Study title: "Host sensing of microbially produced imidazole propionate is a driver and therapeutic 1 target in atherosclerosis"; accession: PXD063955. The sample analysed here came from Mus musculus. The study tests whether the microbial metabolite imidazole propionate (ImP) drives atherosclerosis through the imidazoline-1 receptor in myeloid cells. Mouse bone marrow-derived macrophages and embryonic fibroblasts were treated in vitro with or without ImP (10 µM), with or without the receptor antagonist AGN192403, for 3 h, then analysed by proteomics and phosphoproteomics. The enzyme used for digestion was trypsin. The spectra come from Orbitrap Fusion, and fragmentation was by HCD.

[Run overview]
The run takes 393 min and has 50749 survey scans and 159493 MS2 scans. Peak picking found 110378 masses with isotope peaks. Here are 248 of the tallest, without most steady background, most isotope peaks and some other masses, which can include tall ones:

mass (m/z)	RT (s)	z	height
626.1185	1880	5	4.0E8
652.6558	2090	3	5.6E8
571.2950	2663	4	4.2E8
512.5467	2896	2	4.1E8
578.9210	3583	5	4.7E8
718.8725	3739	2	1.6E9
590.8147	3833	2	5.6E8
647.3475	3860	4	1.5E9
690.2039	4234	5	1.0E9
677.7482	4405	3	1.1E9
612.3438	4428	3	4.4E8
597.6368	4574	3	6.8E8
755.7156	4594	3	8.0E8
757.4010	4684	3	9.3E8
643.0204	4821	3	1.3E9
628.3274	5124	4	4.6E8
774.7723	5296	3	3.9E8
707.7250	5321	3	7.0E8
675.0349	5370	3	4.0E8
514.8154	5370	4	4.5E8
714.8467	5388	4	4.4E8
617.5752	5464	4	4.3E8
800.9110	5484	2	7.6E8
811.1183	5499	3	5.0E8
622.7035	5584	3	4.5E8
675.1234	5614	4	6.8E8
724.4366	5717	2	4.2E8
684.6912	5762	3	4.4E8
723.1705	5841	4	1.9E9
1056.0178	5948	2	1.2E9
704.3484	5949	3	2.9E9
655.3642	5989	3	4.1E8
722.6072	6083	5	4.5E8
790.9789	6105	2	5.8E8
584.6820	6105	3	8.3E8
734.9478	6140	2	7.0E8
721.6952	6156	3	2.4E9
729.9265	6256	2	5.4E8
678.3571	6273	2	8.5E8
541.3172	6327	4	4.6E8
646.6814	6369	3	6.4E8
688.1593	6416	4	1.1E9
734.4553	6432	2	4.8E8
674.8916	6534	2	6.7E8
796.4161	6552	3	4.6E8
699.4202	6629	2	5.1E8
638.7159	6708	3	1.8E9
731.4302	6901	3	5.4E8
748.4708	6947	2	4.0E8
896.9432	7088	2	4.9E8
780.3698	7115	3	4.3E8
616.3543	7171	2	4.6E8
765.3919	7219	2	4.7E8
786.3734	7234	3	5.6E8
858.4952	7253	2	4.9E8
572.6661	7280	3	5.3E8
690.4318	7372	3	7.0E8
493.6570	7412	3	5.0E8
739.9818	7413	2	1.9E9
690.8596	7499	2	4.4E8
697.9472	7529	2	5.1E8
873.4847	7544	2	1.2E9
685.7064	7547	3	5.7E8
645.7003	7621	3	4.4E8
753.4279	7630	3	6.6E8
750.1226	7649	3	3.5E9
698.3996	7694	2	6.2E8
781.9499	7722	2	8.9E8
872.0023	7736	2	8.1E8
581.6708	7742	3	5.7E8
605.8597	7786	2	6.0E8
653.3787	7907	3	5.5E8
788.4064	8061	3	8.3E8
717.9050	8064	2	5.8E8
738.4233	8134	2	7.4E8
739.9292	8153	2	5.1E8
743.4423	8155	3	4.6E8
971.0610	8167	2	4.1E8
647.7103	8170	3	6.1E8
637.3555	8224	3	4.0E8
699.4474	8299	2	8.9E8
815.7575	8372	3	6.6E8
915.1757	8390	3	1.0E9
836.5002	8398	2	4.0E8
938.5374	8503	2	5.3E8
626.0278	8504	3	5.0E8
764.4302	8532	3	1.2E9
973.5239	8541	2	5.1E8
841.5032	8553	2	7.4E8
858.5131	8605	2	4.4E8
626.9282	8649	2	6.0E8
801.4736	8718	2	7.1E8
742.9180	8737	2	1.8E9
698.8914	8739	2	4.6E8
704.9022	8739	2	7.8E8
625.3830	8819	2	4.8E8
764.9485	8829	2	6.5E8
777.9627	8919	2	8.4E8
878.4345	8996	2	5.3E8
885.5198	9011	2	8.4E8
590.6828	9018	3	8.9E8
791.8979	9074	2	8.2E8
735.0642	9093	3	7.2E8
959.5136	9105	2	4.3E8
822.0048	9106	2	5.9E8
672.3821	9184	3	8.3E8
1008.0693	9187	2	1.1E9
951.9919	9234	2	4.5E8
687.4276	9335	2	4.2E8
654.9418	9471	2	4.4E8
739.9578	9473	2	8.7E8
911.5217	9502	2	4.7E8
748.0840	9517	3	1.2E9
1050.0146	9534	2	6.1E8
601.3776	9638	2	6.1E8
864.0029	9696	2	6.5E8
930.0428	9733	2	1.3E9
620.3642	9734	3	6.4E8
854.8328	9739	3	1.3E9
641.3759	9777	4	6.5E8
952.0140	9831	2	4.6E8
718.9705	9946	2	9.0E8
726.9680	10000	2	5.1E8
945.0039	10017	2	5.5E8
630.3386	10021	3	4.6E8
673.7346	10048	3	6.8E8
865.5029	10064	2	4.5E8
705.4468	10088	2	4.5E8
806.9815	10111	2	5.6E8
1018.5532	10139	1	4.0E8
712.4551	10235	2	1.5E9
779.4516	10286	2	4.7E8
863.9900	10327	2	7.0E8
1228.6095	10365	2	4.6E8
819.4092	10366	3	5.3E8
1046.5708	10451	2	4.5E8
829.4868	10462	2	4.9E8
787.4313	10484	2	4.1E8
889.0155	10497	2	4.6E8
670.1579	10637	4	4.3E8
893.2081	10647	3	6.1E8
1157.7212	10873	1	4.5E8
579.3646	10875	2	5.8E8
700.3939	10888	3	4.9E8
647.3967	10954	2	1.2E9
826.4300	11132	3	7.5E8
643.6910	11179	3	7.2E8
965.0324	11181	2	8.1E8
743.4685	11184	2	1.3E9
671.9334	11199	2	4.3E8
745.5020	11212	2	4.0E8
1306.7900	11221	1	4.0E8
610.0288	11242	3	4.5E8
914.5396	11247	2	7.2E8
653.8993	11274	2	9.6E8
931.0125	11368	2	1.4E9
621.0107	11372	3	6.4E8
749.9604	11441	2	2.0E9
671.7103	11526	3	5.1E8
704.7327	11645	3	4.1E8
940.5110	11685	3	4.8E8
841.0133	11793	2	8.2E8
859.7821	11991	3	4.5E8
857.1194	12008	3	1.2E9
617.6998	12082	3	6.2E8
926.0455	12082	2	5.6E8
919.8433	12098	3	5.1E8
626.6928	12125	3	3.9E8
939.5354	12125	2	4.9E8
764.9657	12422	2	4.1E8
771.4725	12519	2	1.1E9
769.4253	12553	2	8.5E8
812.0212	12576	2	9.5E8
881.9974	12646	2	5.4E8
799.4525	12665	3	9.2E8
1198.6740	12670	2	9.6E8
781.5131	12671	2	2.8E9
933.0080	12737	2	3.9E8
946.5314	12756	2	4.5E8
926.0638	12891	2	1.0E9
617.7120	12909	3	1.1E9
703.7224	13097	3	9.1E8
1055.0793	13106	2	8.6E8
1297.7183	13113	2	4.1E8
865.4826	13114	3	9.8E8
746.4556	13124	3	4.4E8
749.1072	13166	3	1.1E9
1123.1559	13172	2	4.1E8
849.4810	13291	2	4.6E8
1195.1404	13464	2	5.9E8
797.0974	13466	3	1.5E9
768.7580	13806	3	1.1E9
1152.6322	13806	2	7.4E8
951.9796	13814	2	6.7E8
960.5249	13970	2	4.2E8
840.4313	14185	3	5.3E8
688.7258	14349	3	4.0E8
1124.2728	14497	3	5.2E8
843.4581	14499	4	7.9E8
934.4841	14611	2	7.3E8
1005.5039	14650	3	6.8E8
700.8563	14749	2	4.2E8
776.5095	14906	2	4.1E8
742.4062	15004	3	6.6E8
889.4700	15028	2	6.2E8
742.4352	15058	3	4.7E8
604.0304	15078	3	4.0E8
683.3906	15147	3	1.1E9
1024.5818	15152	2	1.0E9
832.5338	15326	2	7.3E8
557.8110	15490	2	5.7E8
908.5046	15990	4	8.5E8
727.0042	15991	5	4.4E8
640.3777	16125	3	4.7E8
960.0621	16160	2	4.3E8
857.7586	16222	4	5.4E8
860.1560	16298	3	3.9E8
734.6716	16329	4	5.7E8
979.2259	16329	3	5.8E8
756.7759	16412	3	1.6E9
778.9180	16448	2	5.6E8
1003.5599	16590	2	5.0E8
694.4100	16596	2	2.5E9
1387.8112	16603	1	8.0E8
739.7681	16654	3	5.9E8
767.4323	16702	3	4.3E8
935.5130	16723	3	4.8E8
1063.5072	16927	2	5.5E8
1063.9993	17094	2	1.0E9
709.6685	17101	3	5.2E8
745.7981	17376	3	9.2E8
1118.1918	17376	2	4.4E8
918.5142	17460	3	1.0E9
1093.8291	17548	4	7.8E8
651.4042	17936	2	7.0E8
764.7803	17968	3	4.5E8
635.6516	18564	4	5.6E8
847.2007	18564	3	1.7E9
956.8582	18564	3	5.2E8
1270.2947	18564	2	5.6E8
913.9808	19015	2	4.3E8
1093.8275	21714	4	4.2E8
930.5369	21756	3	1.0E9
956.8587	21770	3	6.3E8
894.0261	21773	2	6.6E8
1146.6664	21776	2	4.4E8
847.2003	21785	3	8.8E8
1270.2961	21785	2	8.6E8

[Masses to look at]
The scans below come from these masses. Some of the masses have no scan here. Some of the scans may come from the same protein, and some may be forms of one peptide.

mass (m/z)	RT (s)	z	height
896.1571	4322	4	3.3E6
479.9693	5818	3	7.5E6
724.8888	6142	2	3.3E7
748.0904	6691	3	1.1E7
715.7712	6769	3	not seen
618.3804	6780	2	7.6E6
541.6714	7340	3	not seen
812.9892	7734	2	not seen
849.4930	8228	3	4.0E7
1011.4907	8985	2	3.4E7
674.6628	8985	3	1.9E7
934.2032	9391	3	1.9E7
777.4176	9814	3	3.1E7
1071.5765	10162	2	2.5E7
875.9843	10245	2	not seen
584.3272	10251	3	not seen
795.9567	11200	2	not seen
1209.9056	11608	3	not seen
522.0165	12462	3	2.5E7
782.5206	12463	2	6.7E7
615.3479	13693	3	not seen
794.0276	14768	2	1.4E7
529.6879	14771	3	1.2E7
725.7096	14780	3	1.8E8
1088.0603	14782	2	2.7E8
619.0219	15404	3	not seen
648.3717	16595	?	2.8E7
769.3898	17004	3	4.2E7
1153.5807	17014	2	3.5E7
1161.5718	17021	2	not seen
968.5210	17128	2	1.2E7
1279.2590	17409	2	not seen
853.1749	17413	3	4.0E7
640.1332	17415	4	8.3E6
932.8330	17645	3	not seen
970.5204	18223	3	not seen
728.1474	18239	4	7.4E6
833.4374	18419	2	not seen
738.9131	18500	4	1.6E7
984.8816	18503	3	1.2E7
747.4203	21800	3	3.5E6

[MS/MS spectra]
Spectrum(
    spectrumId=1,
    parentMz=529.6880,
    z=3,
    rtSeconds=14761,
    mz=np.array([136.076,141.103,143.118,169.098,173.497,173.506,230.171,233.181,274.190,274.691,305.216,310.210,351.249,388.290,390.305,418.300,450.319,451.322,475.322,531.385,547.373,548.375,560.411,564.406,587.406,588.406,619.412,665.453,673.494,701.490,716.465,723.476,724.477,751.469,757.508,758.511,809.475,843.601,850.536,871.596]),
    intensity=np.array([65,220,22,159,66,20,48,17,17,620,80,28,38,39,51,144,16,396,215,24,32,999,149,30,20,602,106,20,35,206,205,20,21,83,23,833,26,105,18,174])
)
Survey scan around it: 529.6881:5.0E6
Candidate: [TMTpro]-LGLLGLPAPK[TMTpro]
Conf.: 99%
Source protein: Cell division cycle 5-like protein (Cdc5l, Q6A068)
Assignments: internal PA-CO = 141.103 | internal PA = 169.098 | y2++ = 274.691 | tag ion = 305.216 | y3++ = 310.210 | a1 = 390.305 | b1 = 418.300 | y1 = 451.322 | b2 = 475.322 | y2 = 548.375 | a3 = 560.411 | b3 = 588.406 | y3 = 619.412 | a4 = 673.494 | b4 = 701.490 | y4 = 716.465 | b5 = 758.511 | a6 = 843.601 | b6 = 871.596

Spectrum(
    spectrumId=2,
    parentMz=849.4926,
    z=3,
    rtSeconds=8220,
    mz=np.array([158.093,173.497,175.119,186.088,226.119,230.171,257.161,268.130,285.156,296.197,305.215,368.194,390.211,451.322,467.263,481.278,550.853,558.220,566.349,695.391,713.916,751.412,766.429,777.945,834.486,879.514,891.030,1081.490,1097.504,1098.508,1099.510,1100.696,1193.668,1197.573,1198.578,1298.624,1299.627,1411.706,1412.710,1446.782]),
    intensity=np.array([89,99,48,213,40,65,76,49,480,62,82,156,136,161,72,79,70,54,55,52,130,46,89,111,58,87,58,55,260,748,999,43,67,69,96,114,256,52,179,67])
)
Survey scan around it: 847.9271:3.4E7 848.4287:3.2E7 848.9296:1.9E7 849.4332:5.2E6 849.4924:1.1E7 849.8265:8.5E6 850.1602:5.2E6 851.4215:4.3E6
Candidate: [TMTpro]-YSLK[TMTpro]PNDQILAEDK[TMTpro]
Conf.: 99%
Source protein: Adenosine kinase (Adk, P55264)
Assignments: tag ion = 305.215 | y1 = 451.322 | b4++ = 550.853 | y2 = 566.349 | y3 = 695.391 | b7++ = 713.916 | y4 = 766.429 | b8++ = 777.945 | b9++ = 834.486 | y5 = 879.514 | b10++ = 891.030 | b4 = 1100.696 | y10 = 1446.782

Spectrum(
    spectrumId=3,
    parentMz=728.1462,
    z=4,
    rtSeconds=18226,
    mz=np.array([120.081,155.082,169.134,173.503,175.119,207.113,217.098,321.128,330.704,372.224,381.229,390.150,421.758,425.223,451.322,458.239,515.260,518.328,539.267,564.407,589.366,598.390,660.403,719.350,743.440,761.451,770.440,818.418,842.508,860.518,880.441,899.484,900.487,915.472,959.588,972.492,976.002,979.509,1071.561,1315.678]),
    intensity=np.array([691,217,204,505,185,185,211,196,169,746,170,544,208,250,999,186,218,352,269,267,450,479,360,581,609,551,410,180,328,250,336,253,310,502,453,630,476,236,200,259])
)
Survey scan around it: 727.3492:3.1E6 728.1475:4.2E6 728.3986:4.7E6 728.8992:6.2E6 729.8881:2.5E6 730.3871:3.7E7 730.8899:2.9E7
Candidate: [TMTpro]-AAAAATVVPPMVGGPPFVGPVGFGPADR
Conf.: 99%
Source protein: RNA-binding protein 42 (Rbm42, Q91V81)
Assignments: F immonium = 120.081 | internal GP = 155.082 | y1 = 175.119 | internal VPPM = 425.223 | y4 = 458.239 | y5 = 515.260 | b3 = 518.328 | internal PPMVGG = 539.267 | b4 = 589.366 | b5 = 660.403 | y7 = 719.350 | b6-H2O = 743.440 | b6 = 761.451 | y8 = 818.418 | b7-H2O = 842.508 | b7 = 860.518 | y9 = 915.472 | b8 = 959.588 | y10 = 972.492 | y20++ = 976.002 | y11 = 1071.561 | y13 = 1315.678

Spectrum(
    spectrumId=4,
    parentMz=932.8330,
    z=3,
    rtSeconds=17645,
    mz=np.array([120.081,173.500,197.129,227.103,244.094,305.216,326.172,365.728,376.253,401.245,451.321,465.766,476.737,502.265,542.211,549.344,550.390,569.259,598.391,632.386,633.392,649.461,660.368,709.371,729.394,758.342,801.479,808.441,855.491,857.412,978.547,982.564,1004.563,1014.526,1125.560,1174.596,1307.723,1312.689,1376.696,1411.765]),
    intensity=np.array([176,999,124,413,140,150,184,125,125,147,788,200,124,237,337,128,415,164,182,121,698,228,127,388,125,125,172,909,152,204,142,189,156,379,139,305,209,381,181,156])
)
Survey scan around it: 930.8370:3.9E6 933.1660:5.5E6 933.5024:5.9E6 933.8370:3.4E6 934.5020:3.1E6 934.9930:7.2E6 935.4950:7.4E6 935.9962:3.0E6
Candidate: [TMTpro]-MLC[Carbamidomethyl]VPVNEEIPEVSDMVVK[TMTpro]
Conf.: 99%
Source protein: Rab5 GDP/GTP exchange factor (Rabgef1, Q9JM13)
Assignments: tag ion = 305.216 | internal PEV = 326.172 | y1 = 451.321 | b2 = 549.344 | y2 = 550.390 | internal PVNEE = 569.259 | y3 = 649.461 | b3 = 709.371 | b4 = 808.441 | y6 = 982.564 | b6 = 1004.563 | y9 = 1307.723 | b9 = 1376.696

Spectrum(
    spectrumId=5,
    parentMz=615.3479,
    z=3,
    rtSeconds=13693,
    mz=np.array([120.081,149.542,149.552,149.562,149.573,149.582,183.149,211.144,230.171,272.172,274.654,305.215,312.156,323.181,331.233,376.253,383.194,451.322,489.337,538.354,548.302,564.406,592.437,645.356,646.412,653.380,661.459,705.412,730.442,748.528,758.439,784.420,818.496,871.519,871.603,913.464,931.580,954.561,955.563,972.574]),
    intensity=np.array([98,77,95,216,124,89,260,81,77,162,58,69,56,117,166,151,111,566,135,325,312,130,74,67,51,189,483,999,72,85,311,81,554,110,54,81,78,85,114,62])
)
Candidate: [TMTpro]-AITDIIEMDSK[TMTpro]
Conf.: 99%
Source protein: Rab5 GDP/GTP exchange factor (Rabgef1, Q9JM13)
Assignments: tag ion = 305.215 | b1 = 376.253 | y1 = 451.322 | b2 = 489.337 | y2 = 538.354 | y3 = 653.380 | b4 = 705.412 | y4 = 784.420 | b5 = 818.496 | y5 = 913.464 | b6 = 931.580
Likely co-fragmented peptide: [TMTpro]-NEPLLTPIPLK[TMTpro]/3 at m/z 615.06, with b2 = 548.302 | y2 = 564.406 | b3 = 645.356 | y3 = 661.459 | b4 = 758.439 | b5 = 871.519 | b6 = 972.574

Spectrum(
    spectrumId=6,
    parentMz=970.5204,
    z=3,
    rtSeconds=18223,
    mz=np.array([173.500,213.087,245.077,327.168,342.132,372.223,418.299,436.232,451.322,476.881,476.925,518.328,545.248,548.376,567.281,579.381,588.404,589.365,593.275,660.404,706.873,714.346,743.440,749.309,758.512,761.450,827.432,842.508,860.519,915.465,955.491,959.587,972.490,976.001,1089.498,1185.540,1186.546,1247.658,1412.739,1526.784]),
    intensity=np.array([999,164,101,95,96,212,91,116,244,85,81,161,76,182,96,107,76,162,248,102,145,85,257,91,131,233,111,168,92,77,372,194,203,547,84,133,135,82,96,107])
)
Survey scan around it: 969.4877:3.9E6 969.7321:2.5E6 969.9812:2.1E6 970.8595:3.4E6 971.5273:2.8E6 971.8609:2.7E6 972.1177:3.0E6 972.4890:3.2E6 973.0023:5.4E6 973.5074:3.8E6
Same neutral mass as scan 3, in a different charge state and at about the same time. The peaks in common include scan 3's b4, b5, b6, b7, b8, y9, y10 and y20++.
Candidate: [TMTpro]-AAAAATVVPPMVGGPPFVGPVGFGPADR
Conf.: 90%
Source protein: RNA-binding protein 42 (Rbm42, Q91V81)
Assignments: b3 = 518.328 | b4 = 589.365 | b5 = 660.404 | y14++ = 706.873 | b6-H2O = 743.440 | b6 = 761.450 | b7-H2O = 842.508 | b7 = 860.519 | y9 = 915.465 | b8 = 959.587 | y10 = 972.490 | y20++ = 976.001 | y14 = 1412.739 | y16 = 1526.784

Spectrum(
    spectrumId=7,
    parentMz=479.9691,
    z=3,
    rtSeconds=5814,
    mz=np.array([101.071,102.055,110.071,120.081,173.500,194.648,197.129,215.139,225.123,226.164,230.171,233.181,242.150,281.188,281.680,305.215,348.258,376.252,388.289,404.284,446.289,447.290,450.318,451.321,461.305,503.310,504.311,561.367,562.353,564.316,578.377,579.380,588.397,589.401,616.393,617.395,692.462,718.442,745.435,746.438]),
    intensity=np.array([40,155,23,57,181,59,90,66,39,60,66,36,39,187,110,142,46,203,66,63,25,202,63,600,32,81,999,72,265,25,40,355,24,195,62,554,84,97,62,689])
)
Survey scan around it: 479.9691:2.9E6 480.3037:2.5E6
Candidate: [TMTpro]-AAGIEIQK[TMTpro]
Conf.: 99%
Source protein: Cell division cycle 5-like protein (Cdc5l, Q6A068)
Assignments: Q immonium = 101.071 | E immonium = 102.055 | y1++ = 226.164 | internal IQ = 242.150 | y2-NH3++ = 281.680 | tag ion = 305.215 | a1 = 348.258 | b1 = 376.252 | b2 = 447.290 | y1 = 451.321 | b3 = 504.311 | y2-H2O = 561.367 | y2-NH3 = 562.353 | y2 = 579.380 | a4 = 589.401 | b4 = 617.395 | y3 = 692.462 | a5 = 718.442 | b5 = 746.438

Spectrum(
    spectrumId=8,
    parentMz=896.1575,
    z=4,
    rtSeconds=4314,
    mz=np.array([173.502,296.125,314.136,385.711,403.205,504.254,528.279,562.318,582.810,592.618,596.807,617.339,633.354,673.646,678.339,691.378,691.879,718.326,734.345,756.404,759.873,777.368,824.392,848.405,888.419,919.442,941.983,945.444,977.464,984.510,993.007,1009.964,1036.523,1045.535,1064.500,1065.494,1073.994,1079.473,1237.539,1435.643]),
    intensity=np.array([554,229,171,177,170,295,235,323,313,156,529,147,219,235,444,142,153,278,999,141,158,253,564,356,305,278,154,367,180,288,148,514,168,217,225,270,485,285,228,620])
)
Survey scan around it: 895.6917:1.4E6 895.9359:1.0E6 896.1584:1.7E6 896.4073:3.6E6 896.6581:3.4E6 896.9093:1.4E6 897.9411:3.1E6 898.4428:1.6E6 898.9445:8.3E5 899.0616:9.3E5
Candidate: [TMTpro]-AADAHVDAHYYEQNEQPTGTC[Carbamidomethyl]AAC[Carbamidomethyl]ITGGNR
Conf.: 99%
Source protein: Adenosine kinase (Adk, P55264)
Assignments: b5++ = 385.711 | y4 = 403.205 | y5 = 504.254 | b8++ = 528.279 | b3 = 562.318 | b13+++ = 592.618 | b9++ = 596.807 | y6 = 617.339 | b4 = 633.354 | b15+++ = 673.646 | b10++ = 678.339 | y14++ = 718.326 | b11++ = 759.873 | y7 = 777.368 | b12++ = 824.392 | y8 = 848.405 | b13++ = 888.419 | y9 = 919.442 | b14++ = 945.444 | b7 = 984.510 | b15++ = 1009.964 | b16++ = 1073.994 | y10 = 1079.473 | y12 = 1237.539 | y14 = 1435.643

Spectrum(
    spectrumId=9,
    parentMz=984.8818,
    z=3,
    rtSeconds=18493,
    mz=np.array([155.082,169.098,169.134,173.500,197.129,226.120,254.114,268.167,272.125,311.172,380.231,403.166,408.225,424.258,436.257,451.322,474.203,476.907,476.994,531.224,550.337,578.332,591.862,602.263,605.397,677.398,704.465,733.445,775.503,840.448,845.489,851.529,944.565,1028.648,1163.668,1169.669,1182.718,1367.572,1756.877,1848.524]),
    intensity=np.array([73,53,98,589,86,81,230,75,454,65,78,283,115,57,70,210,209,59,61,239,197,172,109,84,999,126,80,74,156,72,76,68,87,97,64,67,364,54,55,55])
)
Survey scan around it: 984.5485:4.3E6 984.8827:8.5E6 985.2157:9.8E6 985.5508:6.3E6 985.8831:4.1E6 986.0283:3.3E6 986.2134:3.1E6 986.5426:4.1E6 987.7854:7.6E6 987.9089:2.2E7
Candidate: [Acetyl]-ASAMAGAGPAPGLPVAGGPVVPGPGVGIPGK[TMTpro]
Conf.: 90%
Source protein: RNA-binding protein 42 (Rbm42, Q91V81)
Assignments: internal GP = 155.082 | internal PA = 169.098 | internal PV-CO = 169.134 | internal PV = 197.129 | internal AGP = 226.120 | b3-H2O = 254.114 | internal PGL = 268.167 | b3 = 272.125 | internal GGPV = 311.172 | b4 = 403.166 | internal PGPGV = 408.225 | internal PGVGI = 424.258 | internal PAPGL = 436.257 | y1 = 451.322 | b5 = 474.203 | b6 = 531.224 | y10++ = 591.862 | b7 = 602.263 | y3 = 605.397 | y5 = 775.503 | y8 = 1028.648 | y10 = 1182.718

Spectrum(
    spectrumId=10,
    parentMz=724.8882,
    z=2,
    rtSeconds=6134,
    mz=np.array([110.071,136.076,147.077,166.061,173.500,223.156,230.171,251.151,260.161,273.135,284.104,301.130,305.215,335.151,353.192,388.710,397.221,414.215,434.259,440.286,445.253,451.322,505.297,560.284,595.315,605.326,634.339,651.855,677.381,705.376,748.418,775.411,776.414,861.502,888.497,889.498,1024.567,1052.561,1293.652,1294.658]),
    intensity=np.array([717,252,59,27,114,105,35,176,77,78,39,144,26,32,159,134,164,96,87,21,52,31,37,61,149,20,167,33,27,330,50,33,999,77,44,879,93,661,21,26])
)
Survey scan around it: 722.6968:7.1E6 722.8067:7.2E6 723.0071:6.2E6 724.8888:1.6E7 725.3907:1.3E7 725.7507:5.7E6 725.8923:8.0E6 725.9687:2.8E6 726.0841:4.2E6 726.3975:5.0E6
Candidate: no peptide assigned

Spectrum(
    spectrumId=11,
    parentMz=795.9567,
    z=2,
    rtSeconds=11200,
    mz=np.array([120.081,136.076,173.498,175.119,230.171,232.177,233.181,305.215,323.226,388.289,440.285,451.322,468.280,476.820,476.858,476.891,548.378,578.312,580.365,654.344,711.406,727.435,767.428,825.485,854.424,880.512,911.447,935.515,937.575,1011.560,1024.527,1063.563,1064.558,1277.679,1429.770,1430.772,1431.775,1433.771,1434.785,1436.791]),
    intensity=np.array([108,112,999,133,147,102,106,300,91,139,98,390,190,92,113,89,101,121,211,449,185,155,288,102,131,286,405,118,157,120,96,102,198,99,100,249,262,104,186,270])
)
Candidate: [TMTpro]-YADLLMEK[TMTpro]
Conf.: 99%
Source protein: Cell division cycle 5-like protein (Cdc5l, Q6A068)
Assignments: Y immonium = 136.076 | tag ion = 305.215 | a1 = 440.285 | y1 = 451.322 | b1 = 468.280 | y2 = 580.365 | b3 = 654.344 | y3 = 711.406 | b4 = 767.428 | b5 = 880.512 | y5 = 937.575 | b6 = 1011.560

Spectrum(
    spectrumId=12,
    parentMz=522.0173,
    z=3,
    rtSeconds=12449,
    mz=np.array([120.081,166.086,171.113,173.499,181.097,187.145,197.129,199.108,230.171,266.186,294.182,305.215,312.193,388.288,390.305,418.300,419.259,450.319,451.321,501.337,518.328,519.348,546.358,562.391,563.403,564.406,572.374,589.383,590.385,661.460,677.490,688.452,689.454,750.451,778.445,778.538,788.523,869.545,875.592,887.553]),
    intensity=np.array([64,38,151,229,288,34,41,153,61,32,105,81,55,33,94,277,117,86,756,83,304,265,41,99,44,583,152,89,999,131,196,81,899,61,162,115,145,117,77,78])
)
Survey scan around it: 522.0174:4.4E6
Candidate: [TMTpro]-ITAVPTLLK[TMTpro]
Conf.: 99%
Source protein: Thioredoxin domain-containing protein 17 (Txndc17, Q9CQM5)
Assignments: internal AV = 171.113 | internal PT-H2O = 181.097 | internal VP = 197.129 | internal PT = 199.108 | internal PTL-H2O = 294.182 | tag ion = 305.215 | internal PTL = 312.193 | a1 = 390.305 | b1 = 418.300 | y1 = 451.321 | b2-H2O = 501.337 | b2 = 519.348 | a3 = 562.391 | y2 = 564.406 | b3-H2O = 572.374 | b3 = 590.385 | a4 = 661.460 | y3 = 677.490 | b4 = 689.454 | y4 = 778.538 | b6-H2O = 869.545 | y5 = 875.592 | b6 = 887.553

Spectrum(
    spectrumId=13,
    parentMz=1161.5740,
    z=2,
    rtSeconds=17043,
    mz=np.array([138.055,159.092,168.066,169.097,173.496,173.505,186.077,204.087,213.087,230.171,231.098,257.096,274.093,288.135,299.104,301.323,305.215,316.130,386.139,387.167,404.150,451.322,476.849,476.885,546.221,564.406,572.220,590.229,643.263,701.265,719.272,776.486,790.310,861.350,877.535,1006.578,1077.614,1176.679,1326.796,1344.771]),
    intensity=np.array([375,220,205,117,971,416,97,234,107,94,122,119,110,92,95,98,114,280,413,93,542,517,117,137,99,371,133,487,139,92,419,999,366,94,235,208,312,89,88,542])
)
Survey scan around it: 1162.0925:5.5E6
Candidate: [Acetyl]-MTEWEAATP[Oxidation]AVAETPDIK[TMTpro]
Conf.: 99%
Source protein: Small ribosomal subunit protein uS7 (Rps5, P97461)
Assignments: W immonium = 159.092 | internal PD = 213.087 | internal TE = 231.098 | b2-H2O = 257.096 | internal EW-CO = 288.135 | tag ion = 305.215 | internal EW = 316.130 | b3-H2O = 386.139 | internal WEA = 387.167 | b3 = 404.150 | y1 = 451.322 | internal TEWE = 546.221 | y2 = 564.406 | b4-H2O = 572.220 | b4 = 590.229 | b5-H2O = 701.265 | b5 = 719.272 | y4 = 776.486 | b6 = 790.310 | b7 = 861.350 | y5 = 877.535 | y6 = 1006.578 | y7 = 1077.614 | y8 = 1176.679

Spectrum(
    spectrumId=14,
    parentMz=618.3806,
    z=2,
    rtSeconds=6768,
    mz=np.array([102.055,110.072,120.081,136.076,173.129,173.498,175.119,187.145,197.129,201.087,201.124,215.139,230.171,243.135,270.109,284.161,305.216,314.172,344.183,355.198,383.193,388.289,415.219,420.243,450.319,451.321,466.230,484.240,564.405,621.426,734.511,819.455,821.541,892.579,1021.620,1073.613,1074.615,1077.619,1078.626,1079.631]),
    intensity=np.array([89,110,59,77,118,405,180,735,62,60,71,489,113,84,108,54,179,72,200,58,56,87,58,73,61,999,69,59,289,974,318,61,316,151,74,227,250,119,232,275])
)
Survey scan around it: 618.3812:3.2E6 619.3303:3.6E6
Candidate: TLEASLGLK[TMTpro]
Conf.: 99%
Source protein: Torsin-1A-interacting protein 1 (Tor1aip1, Q921T2)
Assignments: E immonium = 102.055 | internal SL-CO = 173.129 | a2 = 187.145 | b2-H2O = 197.129 | internal EA = 201.087 | internal SL = 201.124 | b2 = 215.139 | internal LE = 243.135 | tag ion = 305.216 | internal LEA = 314.172 | b3 = 344.183 | b4 = 415.219 | y1 = 451.321 | b5-H2O = 484.240 | y2 = 564.405 | y3 = 621.426 | y4 = 734.511 | y5 = 821.541 | y6 = 892.579 | y7 = 1021.620

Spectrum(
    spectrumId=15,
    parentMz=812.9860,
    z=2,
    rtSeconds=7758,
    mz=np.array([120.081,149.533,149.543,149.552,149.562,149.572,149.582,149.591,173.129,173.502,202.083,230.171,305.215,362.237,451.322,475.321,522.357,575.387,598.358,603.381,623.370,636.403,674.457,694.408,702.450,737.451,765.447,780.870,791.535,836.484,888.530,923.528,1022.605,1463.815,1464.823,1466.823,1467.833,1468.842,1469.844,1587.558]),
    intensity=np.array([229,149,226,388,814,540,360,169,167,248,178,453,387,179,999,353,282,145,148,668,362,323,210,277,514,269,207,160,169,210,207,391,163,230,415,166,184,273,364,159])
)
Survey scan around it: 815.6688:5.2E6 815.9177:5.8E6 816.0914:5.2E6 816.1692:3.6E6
Candidate: [TMTpro]-GIQVWTNAK[TMTpro]
Conf.: 99%
Source protein: Sorting nexin-4 (Snx4, Q91YJ2)
Assignments: tag ion = 305.215 | b1 = 362.237 | y1 = 451.322 | b2 = 475.321 | y2 = 522.357 | a3 = 575.387 | b3 = 603.381 | y8-H2O++ = 623.370 | y3 = 636.403 | a4 = 674.457 | b4 = 702.450 | y4 = 737.451 | b5 = 888.530 | y5 = 923.528 | y6 = 1022.605

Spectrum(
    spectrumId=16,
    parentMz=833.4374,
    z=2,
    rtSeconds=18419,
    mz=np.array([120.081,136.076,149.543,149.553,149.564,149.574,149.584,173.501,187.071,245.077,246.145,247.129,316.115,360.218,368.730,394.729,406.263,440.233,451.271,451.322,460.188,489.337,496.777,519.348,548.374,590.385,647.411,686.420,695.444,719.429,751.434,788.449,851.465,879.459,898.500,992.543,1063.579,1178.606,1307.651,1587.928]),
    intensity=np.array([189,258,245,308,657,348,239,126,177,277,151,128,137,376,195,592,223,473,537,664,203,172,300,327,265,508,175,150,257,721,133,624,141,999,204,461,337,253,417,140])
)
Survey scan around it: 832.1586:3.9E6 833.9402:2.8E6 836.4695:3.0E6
Candidate: [TMTpro]-TIAEC[Carbamidomethyl]LADELIN
Conf.: 99%
Source protein: Small ribosomal subunit protein uS7 (Rps5, P97461)
Assignments: y2 = 246.145 | internal ADE = 316.115 | b1 = 406.263 | internal C[Carbamidomethyl]LAD = 460.188 | b2 = 519.348 | b3 = 590.385 | b4 = 719.429 | a5 = 851.465 | b5 = 879.459 | b6 = 992.543 | b7 = 1063.579 | b8 = 1178.606 | b9 = 1307.651

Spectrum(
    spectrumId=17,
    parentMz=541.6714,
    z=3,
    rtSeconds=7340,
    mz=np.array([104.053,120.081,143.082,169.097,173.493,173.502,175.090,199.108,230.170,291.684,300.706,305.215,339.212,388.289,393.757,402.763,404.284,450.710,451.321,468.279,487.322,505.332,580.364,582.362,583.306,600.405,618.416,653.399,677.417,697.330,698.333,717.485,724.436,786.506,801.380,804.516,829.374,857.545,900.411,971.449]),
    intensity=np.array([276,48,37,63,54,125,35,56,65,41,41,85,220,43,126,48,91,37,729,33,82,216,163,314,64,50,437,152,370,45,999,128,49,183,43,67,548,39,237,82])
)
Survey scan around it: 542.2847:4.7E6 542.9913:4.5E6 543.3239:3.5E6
Candidate: [TMTpro]-VTLVSAAPEK[TMTpro]
Conf.: 99%
Source protein: Acyl-coenzyme A thioesterase 13 (Acot13, Q9CQR4)
Assignments: internal AA = 143.082 | internal AP = 169.097 | tag ion = 305.215 | y3++ = 339.212 | b1 = 404.284 | y1 = 451.321 | b2-H2O = 487.322 | b2 = 505.332 | y2 = 580.364 | b3-H2O = 600.405 | b3 = 618.416 | y3 = 677.417 | b4 = 717.485 | b5-H2O = 786.506 | b5 = 804.516 | b6-H2O = 857.545
Likely co-fragmented peptide: [TMTpro]-YDDMAAAMK[TMTpro]/3 at m/z 541.95, with y2 = 582.362 | b2 = 583.306 | y3 = 653.399 | b3 = 698.333 | y4 = 724.436 | b4 = 829.374 | b5 = 900.411 | b6 = 971.449

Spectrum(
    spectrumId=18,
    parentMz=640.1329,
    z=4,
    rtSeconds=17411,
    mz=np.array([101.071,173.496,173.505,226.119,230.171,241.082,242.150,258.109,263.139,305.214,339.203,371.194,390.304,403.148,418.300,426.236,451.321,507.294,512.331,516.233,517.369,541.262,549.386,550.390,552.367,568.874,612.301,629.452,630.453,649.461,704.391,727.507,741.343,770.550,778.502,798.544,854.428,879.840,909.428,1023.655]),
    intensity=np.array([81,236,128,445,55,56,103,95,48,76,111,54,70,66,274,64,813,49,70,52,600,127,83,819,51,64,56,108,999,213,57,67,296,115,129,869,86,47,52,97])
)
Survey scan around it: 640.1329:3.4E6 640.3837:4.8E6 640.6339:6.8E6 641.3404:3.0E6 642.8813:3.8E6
Candidate: [TMTpro]-LVLPAPQISDAELQEVVK[TMTpro]
Conf.: 99%
Source protein: Cell division cycle 5-like protein (Cdc5l, Q6A068)
Assignments: Q immonium = 101.071 | internal PQ = 226.119 | internal QI = 242.150 | internal QE = 258.109 | tag ion = 305.214 | internal PQI = 339.203 | internal ELQ = 371.194 | a1 = 390.304 | internal SDAE = 403.148 | b1 = 418.300 | internal PQIS = 426.236 | y1 = 451.321 | internal PAPQI = 507.294 | b2 = 517.369 | internal PQISD = 541.262 | y2 = 550.390 | internal PQISDA = 612.301 | b3 = 630.453 | y3 = 649.461 | b4 = 727.507 | a5 = 770.550 | y4 = 778.502 | b5 = 798.544 | b7 = 1023.655

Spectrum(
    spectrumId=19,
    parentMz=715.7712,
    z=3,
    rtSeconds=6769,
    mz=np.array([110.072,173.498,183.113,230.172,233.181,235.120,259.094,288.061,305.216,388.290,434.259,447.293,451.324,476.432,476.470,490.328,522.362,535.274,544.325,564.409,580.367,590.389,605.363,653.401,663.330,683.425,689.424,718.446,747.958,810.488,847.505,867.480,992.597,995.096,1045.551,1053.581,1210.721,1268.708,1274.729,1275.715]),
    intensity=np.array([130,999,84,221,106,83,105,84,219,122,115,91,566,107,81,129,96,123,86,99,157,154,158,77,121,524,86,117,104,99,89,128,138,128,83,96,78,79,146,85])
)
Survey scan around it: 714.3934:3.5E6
Candidate: [TMTpro]-K[TMTpro]IEISVSEAEK[TMTpro]
Conf.: 98%
Source protein: Sorting nexin-4 (Snx4, Q91YJ2)
Assignments: tag ion = 305.216 | y1 = 451.324 | b3++ = 490.328 | y2 = 580.367 | b5++ = 590.389 | b8++ = 747.958 | y5 = 867.480 | y7 = 1053.581

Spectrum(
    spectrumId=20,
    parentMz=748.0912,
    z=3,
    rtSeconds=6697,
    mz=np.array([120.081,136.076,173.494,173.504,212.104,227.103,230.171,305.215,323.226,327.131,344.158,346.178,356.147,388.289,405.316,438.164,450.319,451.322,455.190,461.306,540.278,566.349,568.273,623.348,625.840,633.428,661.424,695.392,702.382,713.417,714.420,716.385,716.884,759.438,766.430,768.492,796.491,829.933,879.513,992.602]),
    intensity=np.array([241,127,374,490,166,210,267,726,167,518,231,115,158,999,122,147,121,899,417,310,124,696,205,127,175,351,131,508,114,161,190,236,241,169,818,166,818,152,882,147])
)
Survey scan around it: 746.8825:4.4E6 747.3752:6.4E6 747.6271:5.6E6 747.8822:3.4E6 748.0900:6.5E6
Compared with scan 2, this peptide measures about 304.20 Da lighter. Recurring here: that scan's y1, y2, y3, y4 and y5. Moved by the same mass, divided by the ion's charge: that scan's b4 to 796.491, b8++ to 625.840.
Candidate: YSLK[TMTpro]PNDQILAEDK[TMTpro]
Conf.: 99%
Source protein: Adenosine kinase (Adk, P55264)
Assignments: Y immonium = 136.076 | tag ion = 305.215 | internal PND = 327.131 | b3-H2O = 346.178 | y1 = 451.322 | internal PNDQ = 455.190 | y2 = 566.349 | internal PNDQI = 568.273 | b8++ = 625.840 | internal SLK[TMTpro] = 633.428 | y3 = 695.392 | internal K[TMTpro]PND = 759.438 | y4 = 766.430 | a4 = 768.492 | b4 = 796.491 | y5 = 879.513 | y6 = 992.602

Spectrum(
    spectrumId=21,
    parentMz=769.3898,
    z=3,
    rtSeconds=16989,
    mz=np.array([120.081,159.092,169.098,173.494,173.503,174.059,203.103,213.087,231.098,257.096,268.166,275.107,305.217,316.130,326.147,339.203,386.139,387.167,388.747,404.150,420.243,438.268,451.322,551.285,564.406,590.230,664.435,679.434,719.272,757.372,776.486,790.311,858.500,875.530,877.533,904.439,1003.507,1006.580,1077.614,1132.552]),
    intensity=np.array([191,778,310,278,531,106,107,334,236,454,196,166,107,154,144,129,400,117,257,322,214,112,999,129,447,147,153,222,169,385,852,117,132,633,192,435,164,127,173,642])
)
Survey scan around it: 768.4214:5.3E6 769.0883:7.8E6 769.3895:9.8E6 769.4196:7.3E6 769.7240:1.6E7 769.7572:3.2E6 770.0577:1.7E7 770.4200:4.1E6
Against scan 13, this peptide measures about 15.99 Da lighter. Shared peaks include scan 13's b5, b6, y1, y2, y4, y5, y6 and y7.
Candidate: [Acetyl]-MTEWEAATPAVAETPDIK[TMTpro]
Conf.: 99%
Source protein: Small ribosomal subunit protein uS7 (Rps5, P97461)
Assignments: W immonium = 159.092 | internal PA = 169.098 | b1 = 174.059 | internal TE-CO = 203.103 | internal PD = 213.087 | internal TE = 231.098 | b2-H2O = 257.096 | internal PAV = 268.166 | b2 = 275.107 | tag ion = 305.217 | internal EW = 316.130 | internal PAVA = 339.203 | b3-H2O = 386.139 | internal WEA = 387.167 | y4++ = 388.747 | b3 = 404.150 | y1 = 451.322 | y2 = 564.406 | b4 = 590.230 | y3 = 679.434 | b5 = 719.272 | y4 = 776.486 | b6 = 790.311 | y5 = 877.533 | y6 = 1006.580 | y7 = 1077.614

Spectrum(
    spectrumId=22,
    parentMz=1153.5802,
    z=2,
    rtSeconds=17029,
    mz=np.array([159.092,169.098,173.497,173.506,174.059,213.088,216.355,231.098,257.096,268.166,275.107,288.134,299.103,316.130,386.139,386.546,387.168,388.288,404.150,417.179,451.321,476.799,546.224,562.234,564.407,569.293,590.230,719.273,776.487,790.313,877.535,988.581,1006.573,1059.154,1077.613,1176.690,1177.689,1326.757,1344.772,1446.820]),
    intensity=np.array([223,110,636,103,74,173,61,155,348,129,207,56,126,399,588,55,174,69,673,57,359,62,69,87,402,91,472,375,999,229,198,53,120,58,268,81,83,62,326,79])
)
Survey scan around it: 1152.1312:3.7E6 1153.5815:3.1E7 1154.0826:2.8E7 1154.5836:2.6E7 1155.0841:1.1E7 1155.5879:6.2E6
The same neutral mass as scan 21, at another charge. Recurring here: scan 21's b5, b6, y1, y2, y4, y5, y6 and y7.
Candidate: [Acetyl]-MTEWEAATPAVAETPDIK[TMTpro]
Conf.: 99%
Source protein: Small ribosomal subunit protein uS7 (Rps5, P97461)
Assignments: W immonium = 159.092 | internal PA = 169.098 | b1 = 174.059 | internal PD = 213.088 | internal TE = 231.098 | b2-H2O = 257.096 | internal PAV = 268.166 | b2 = 275.107 | internal EW-CO = 288.134 | internal EW = 316.130 | b3-H2O = 386.139 | internal WEA = 387.168 | b3 = 404.150 | internal TEW = 417.179 | y1 = 451.321 | internal TEWE = 546.224 | a4 = 562.234 | y2 = 564.407 | internal PAVAET = 569.293 | b4 = 590.230 | b5 = 719.273 | y4 = 776.487 | b6 = 790.313 | y5 = 877.535 | y6 = 1006.573 | y7 = 1077.613 | y8 = 1176.690 | y8 13C = 1177.689 | y10-H2O = 1326.757 | y10 = 1344.772

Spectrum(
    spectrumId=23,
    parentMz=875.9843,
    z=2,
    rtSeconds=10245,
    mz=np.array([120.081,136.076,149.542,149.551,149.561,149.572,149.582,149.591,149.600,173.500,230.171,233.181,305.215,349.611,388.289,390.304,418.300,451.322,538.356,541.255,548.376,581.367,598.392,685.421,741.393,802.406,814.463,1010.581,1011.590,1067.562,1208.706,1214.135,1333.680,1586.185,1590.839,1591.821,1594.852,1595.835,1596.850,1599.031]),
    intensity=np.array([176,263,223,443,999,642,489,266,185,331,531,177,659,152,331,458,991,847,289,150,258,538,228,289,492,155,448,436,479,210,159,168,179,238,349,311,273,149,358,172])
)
Candidate: [TMTpro]-LYC[Carbamidomethyl]PVEFSK[TMTpro]
Conf.: 99%
Source protein: Spermine synthase (Sms, P97355)
Assignments: F immonium = 120.081 | Y immonium = 136.076 | tag ion = 305.215 | a1 = 390.304 | b1 = 418.300 | y1 = 451.322 | y2 = 538.356 | b2 = 581.367 | y3 = 685.421 | b3 = 741.393 | y4 = 814.463 | y6 = 1010.581 | y6 13C = 1011.590 | y8 = 1333.680

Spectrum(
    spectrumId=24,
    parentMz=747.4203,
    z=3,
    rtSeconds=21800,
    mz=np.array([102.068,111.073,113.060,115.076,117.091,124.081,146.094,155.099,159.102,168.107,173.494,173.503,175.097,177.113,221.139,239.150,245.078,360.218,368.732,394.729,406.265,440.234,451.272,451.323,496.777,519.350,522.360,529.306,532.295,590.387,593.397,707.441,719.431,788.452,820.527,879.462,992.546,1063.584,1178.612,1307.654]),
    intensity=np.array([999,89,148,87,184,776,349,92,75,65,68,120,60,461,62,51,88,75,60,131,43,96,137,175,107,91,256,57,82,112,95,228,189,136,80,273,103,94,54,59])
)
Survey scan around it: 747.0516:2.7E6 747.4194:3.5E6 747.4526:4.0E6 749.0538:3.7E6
Relative to scan 16, the neutral mass is about 574.38 Da heavier. Shared peaks include scan 16's b2, b3, b4, b5, b6, b7, b8 and b9. Moved by the same mass: scan 16's y2 to 820.527 (y5 here).
Candidate: [TMTpro]-TIAEC[Carbamidomethyl]LADELINAAK[TMTpro]
Conf.: 99%
Source protein: Small ribosomal subunit protein uS7 (Rps5, P97461)
Assignments: b1 = 406.265 | y1 = 451.323 | b2 = 519.350 | y2 = 522.360 | b3 = 590.387 | y3 = 593.397 | y4 = 707.441 | b4 = 719.431 | y5 = 820.527 | b5 = 879.462 | b6 = 992.546 | b7 = 1063.584 | b8 = 1178.612 | b9 = 1307.654

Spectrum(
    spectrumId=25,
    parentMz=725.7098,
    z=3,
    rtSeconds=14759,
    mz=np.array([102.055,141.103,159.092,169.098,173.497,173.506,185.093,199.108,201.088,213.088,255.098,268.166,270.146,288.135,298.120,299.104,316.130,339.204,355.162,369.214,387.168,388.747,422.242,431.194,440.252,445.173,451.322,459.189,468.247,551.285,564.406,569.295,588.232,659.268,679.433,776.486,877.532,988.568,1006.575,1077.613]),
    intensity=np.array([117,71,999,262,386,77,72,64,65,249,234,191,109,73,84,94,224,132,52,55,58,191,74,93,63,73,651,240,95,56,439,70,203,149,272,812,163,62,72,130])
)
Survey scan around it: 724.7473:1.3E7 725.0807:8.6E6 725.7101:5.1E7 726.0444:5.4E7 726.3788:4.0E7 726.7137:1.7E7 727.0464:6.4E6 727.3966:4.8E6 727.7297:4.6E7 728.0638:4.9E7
Compared with scan 22, this peptide measures about 131.04 Da lighter. The peaks in common include that scan's y1, y2, y4, y5, y6 and y7. Shifted by that mass: scan 22's b4 to 459.189 (b3 here), b5 to 588.232 (b4 here), b6 to 659.268 (b5 here).
Candidate: [Acetyl]-TEWEAATPAVAETPDIK[TMTpro]
Conf.: 99%
Source protein: Small ribosomal subunit protein uS7 (Rps5, P97461)
Assignments: E immonium = 102.055 | internal PA-CO = 141.103 | W immonium = 159.092 | internal PA = 169.098 | internal PD-CO = 185.093 | internal TP = 199.108 | internal EA = 201.088 | internal PD = 213.088 | b2-H2O = 255.098 | internal PAV = 268.166 | internal ATP = 270.146 | internal EW-CO = 288.135 | internal EW-H2O = 298.120 | internal EW = 316.130 | internal PAVA = 339.204 | internal TPAV = 369.214 | internal WEA = 387.168 | y4++ = 388.747 | a3 = 431.194 | internal EWE = 445.173 | y1 = 451.322 | b3 = 459.189 | internal PAVAE = 468.247 | y2 = 564.406 | internal PAVAET = 569.295 | b4 = 588.232 | b5 = 659.268 | y3 = 679.433 | y4 = 776.486 | y5 = 877.532 | y6-H2O = 988.568 | y6 = 1006.575 | y7 = 1077.613

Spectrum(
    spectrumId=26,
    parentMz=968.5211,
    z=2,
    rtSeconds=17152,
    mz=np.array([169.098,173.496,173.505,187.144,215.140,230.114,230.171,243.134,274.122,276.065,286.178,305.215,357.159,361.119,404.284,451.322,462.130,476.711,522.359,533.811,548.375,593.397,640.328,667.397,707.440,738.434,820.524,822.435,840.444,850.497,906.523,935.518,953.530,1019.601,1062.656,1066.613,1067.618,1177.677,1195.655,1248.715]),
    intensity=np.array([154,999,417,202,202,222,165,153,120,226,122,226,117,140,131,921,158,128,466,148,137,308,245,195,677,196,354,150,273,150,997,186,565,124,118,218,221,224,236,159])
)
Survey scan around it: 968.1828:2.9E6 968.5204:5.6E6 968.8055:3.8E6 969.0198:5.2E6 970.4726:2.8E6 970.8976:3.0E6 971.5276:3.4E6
Compared with scan 24, the neutral mass is about 304.21 Da lighter. Recurring here: scan 24's y1, y2, y3, y4 and y5. Moved by the same mass: scan 24's b2 to 215.140, b3 to 286.178.
Candidate: TIAEC[Carbamidomethyl]LADELINAAK[TMTpro]
Conf.: 99%
Source protein: Small ribosomal subunit protein uS7 (Rps5, P97461)
Assignments: a2 = 187.144 | b2 = 215.140 | b3 = 286.178 | tag ion = 305.215 | internal AEC[Carbamidomethyl] = 361.119 | y1 = 451.322 | y2 = 522.359 | y3 = 593.397 | y4 = 707.440 | y5 = 820.524 | y7 = 1062.656 | y8 = 1177.677 | y9 = 1248.715

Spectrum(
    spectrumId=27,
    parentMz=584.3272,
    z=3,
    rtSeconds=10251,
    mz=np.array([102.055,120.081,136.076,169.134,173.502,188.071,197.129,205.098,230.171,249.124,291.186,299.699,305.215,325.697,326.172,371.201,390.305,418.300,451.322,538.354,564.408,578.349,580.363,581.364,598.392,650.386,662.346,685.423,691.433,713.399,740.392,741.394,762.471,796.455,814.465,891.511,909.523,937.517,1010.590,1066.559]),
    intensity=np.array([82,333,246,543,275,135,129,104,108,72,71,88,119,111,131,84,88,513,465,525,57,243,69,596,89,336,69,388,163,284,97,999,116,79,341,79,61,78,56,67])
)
Same neutral mass as scan 23, in a different charge state and at about the same time. The peaks in common include scan 23's b1, b2, b3, y1, y2, y3, y4 and y6.
Candidate: [TMTpro]-LYC[Carbamidomethyl]PVEFSK[TMTpro]
Conf.: 99%
Source protein: Spermine synthase (Sms, P97355)
Assignments: E immonium = 102.055 | F immonium = 120.081 | Y immonium = 136.076 | internal PV-CO = 169.134 | internal PV = 197.129 | tag ion = 305.215 | internal PVE = 326.172 | a1 = 390.305 | b1 = 418.300 | y1 = 451.322 | y2 = 538.354 | b2 = 581.364 | y3 = 685.423 | a3 = 713.399 | b3 = 741.394 | y4-H2O = 796.455 | y4 = 814.465 | a5 = 909.523 | b5 = 937.517 | y6 = 1010.590 | b6 = 1066.559

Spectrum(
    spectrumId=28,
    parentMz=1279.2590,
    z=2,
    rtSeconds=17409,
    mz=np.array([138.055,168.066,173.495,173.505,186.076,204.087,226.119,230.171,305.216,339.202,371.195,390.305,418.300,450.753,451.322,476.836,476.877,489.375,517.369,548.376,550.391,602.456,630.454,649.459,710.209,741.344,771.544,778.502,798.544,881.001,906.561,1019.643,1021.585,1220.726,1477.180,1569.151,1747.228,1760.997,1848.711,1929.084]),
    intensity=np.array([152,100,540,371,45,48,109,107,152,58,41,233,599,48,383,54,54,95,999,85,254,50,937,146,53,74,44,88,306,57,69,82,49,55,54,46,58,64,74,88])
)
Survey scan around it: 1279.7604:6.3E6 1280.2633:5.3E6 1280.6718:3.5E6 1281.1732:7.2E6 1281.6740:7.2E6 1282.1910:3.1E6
The same neutral mass as scan 18, at another charge and at about the same time. The peaks in common include that scan's b1, b2, b3, b5, y1, y2, y3 and y4.
Candidate: [TMTpro]-LVLPAPQISDAELQEVVK[TMTpro]
Conf.: 99%
Source protein: Cell division cycle 5-like protein (Cdc5l, Q6A068)
Assignments: internal PQ = 226.119 | tag ion = 305.216 | internal PQI = 339.202 | internal ELQ = 371.195 | a1 = 390.305 | b1 = 418.300 | y1 = 451.322 | a2 = 489.375 | b2 = 517.369 | y2 = 550.391 | a3 = 602.456 | b3 = 630.454 | y3 = 649.459 | y4 = 778.502 | b5 = 798.544 | y5 = 906.561 | y6 = 1019.643

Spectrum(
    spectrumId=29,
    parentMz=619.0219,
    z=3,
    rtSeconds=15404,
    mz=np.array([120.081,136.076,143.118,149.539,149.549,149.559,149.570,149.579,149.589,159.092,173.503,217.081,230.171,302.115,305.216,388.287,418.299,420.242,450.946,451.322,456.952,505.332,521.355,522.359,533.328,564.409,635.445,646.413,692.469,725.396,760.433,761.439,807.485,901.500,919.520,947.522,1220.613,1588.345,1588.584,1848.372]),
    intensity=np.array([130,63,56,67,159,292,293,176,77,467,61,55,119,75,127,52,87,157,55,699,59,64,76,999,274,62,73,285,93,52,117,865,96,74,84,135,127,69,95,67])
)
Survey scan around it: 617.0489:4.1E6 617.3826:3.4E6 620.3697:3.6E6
Candidate: [TMTpro]-DLIDWTDGIAK[TMTpro]
Conf.: 99%
Source protein: Rab5 GDP/GTP exchange factor (Rabgef1, Q9JM13)
Assignments: W immonium = 159.092 | internal TD = 217.081 | internal DW = 302.115 | tag ion = 305.216 | b1 = 420.242 | y1 = 451.322 | a2 = 505.332 | y2 = 522.359 | b2 = 533.328 | y3 = 635.445 | b3 = 646.413 | y4 = 692.469 | b4 = 761.439 | y5 = 807.485 | a5 = 919.520 | b5 = 947.522 | b8 = 1220.613

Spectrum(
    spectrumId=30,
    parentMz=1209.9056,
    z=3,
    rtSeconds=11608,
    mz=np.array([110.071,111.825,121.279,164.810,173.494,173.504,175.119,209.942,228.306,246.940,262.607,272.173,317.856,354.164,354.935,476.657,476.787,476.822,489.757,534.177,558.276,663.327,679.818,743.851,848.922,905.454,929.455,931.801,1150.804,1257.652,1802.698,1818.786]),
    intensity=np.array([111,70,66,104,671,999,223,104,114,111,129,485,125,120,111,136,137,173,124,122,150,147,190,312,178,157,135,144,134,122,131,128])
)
Candidate: [TMTpro]-DQDFPAHENQPLLLTSGC[Carbamidomethyl]QENPQEWVDR
Conf.: 90%
Source protein: Torsin-1A-interacting protein 1 (Tor1aip1, Q921T2) (or a close relative)
Assignments: H immonium = 110.071 | y1 = 175.119 | b7++ = 558.276 | b3 = 663.327 | b9++ = 679.818 | b10++ = 743.851 | b12++ = 848.922 | b13++ = 905.454 | y7 = 929.455 | y15 = 1818.786

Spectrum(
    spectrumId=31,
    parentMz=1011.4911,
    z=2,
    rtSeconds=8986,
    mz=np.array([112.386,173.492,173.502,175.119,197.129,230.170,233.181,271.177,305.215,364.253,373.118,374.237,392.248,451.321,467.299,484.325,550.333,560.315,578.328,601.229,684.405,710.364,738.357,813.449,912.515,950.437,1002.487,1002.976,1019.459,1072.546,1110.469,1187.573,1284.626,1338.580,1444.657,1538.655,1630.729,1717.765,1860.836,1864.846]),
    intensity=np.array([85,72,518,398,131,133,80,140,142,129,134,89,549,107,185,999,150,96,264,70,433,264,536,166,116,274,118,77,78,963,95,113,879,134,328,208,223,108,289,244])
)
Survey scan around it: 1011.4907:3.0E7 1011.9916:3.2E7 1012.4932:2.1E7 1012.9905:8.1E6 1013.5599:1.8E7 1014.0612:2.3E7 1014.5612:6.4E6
Candidate: [TMTpro]-SWC[Carbamidomethyl]PDC[Carbamidomethyl]VEAEPVIR
Conf.: 99%
Source protein: Thioredoxin domain-containing protein 17 (Txndc17, Q9CQM5)
Assignments: y1 = 175.119 | internal PV = 197.129 | y2-NH3 = 271.177 | tag ion = 305.215 | a1 = 364.253 | internal C[Carbamidomethyl]PD = 373.118 | b1 = 392.248 | y4-NH3 = 467.299 | y4 = 484.325 | a2 = 550.333 | b2-H2O = 560.315 | b2 = 578.328 | internal PDC[Carbamidomethyl]VE = 601.229 | y6 = 684.405 | a3 = 710.364 | b3 = 738.357 | y7 = 813.449 | y8 = 912.515 | b5 = 950.437 | p-H2O++ = 1002.487 | p-NH3++ = 1002.976 | y9 = 1072.546 | b6 = 1110.469 | y10 = 1187.573 | y11 = 1284.626 | b8 = 1338.580 | y12 = 1444.657 | b10 = 1538.655 | y13 = 1630.729

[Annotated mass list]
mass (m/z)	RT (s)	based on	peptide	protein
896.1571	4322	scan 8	[TMTpro]-AADAHVDAHYYEQNEQPTGTC[Carbamidomethyl]AAC[Carbamidomethyl]ITGGNR	Adk
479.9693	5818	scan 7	[TMTpro]-AAGIEIQK[TMTpro]	Cdc5l
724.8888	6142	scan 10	unknown	-
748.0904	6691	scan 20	YSLK[TMTpro]PNDQILAEDK[TMTpro]	Adk
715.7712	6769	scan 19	[TMTpro]-K[TMTpro]IEISVSEAEK[TMTpro]	Snx4
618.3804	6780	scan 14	TLEASLGLK[TMTpro]	Tor1aip1
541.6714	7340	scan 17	[TMTpro]-VTLVSAAPEK[TMTpro]	Acot13
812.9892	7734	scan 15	[TMTpro]-GIQVWTNAK[TMTpro]	Snx4
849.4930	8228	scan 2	[TMTpro]-YSLK[TMTpro]PNDQILAEDK[TMTpro]	Adk
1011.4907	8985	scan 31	[TMTpro]-SWC[Carbamidomethyl]PDC[Carbamidomethyl]VEAEPVIR	Txndc17
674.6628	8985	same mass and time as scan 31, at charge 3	[TMTpro]-SWC[Carbamidomethyl]PDC[Carbamidomethyl]VEAEPVIR	Txndc17
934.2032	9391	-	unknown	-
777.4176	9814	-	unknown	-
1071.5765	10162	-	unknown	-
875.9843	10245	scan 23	[TMTpro]-LYC[Carbamidomethyl]PVEFSK[TMTpro]	Sms
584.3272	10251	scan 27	[TMTpro]-LYC[Carbamidomethyl]PVEFSK[TMTpro]	Sms
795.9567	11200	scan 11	[TMTpro]-YADLLMEK[TMTpro]	Cdc5l
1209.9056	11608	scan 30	[TMTpro]-DQDFPAHENQPLLLTSGC[Carbamidomethyl]QENPQEWVDR	Tor1aip1 (or a close relative)
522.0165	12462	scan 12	[TMTpro]-ITAVPTLLK[TMTpro]	Txndc17
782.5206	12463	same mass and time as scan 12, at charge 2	[TMTpro]-ITAVPTLLK[TMTpro]	Txndc17
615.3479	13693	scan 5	[TMTpro]-AITDIIEMDSK[TMTpro]	Rabgef1
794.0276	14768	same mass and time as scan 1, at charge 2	[TMTpro]-LGLLGLPAPK[TMTpro]	Cdc5l
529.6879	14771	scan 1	[TMTpro]-LGLLGLPAPK[TMTpro]	Cdc5l
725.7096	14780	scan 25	[Acetyl]-TEWEAATPAVAETPDIK[TMTpro]	Rps5
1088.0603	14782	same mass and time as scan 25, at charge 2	[Acetyl]-TEWEAATPAVAETPDIK[TMTpro]	Rps5
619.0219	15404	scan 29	[TMTpro]-DLIDWTDGIAK[TMTpro]	Rabgef1
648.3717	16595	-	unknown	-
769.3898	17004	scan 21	[Acetyl]-MTEWEAATPAVAETPDIK[TMTpro]	Rps5
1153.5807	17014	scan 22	[Acetyl]-MTEWEAATPAVAETPDIK[TMTpro]	Rps5
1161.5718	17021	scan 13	[Acetyl]-MTEWEAATP[Oxidation]AVAETPDIK[TMTpro]	Rps5
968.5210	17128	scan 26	TIAEC[Carbamidomethyl]LADELINAAK[TMTpro]	Rps5
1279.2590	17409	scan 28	[TMTpro]-LVLPAPQISDAELQEVVK[TMTpro]	Cdc5l
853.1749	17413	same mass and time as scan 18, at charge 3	[TMTpro]-LVLPAPQISDAELQEVVK[TMTpro]	Cdc5l
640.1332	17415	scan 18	[TMTpro]-LVLPAPQISDAELQEVVK[TMTpro]	Cdc5l
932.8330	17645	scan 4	[TMTpro]-MLC[Carbamidomethyl]VPVNEEIPEVSDMVVK[TMTpro]	Rabgef1
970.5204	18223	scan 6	[TMTpro]-AAAAATVVPPMVGGPPFVGPVGFGPADR	Rbm42
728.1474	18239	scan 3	[TMTpro]-AAAAATVVPPMVGGPPFVGPVGFGPADR	Rbm42
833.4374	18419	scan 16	[TMTpro]-TIAEC[Carbamidomethyl]LADELIN	Rps5
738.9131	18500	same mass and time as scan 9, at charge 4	[Acetyl]-ASAMAGAGPAPGLPVAGGPVVPGPGVGIPGK[TMTpro]	Rbm42
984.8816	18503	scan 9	[Acetyl]-ASAMAGAGPAPGLPVAGGPVVPGPGVGIPGK[TMTpro]	Rbm42
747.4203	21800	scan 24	[TMTpro]-TIAEC[Carbamidomethyl]LADELINAAK[TMTpro]	Rps5

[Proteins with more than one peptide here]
- Scans 1, 7, 11, 18 and 28: 4 peptides of Cell division cycle 5-like protein (Cdc5l, Q6A068). These scans cover residues 193-200, 295-312, 478-487 and 788-795 of its 802 residues.
- Scans 2, 8 and 20: 2 peptides of Adenosine kinase (Adk, P55264). These scans cover residues 47-60 and 119-148 of its 361 residues.
- Scans 3, 6 and 9: 2 peptides of RNA-binding protein 42 (Rbm42, Q91V81). These scans cover residues 2-32 and 101-128 of its 478 residues.
- Scans 4, 5 and 29: 3 peptides of Rab5 GDP/GTP exchange factor (Rabgef1, Q9JM13). These scans cover residues 252-281 and 437-447 of its 491 residues.
- Scans 12 and 31: 2 peptides of Thioredoxin domain-containing protein 17 (Txndc17, Q9CQM5). These scans cover residues 41-54 and 90-98 of its 123 residues.
- Scans 13, 16, 21, 22, 24, 25 and 26: 4 peptides of Small ribosomal subunit protein uS7 (Rps5, P97461). These scans cover residues 1-18 and 168-182 of its 204 residues.
- Scans 14 and 30: 2 peptides of Torsin-1A-interacting protein 1 (Tor1aip1, Q921T2). These scans cover residues 279-306 and 530-538 of its 595 residues. 1 of the peptides could also come from a close relative.
- Scans 15 and 19: 2 peptides of Sorting nexin-4 (Snx4, Q91YJ2). These scans cover residues 57-67 and 436-444 of its 450 residues.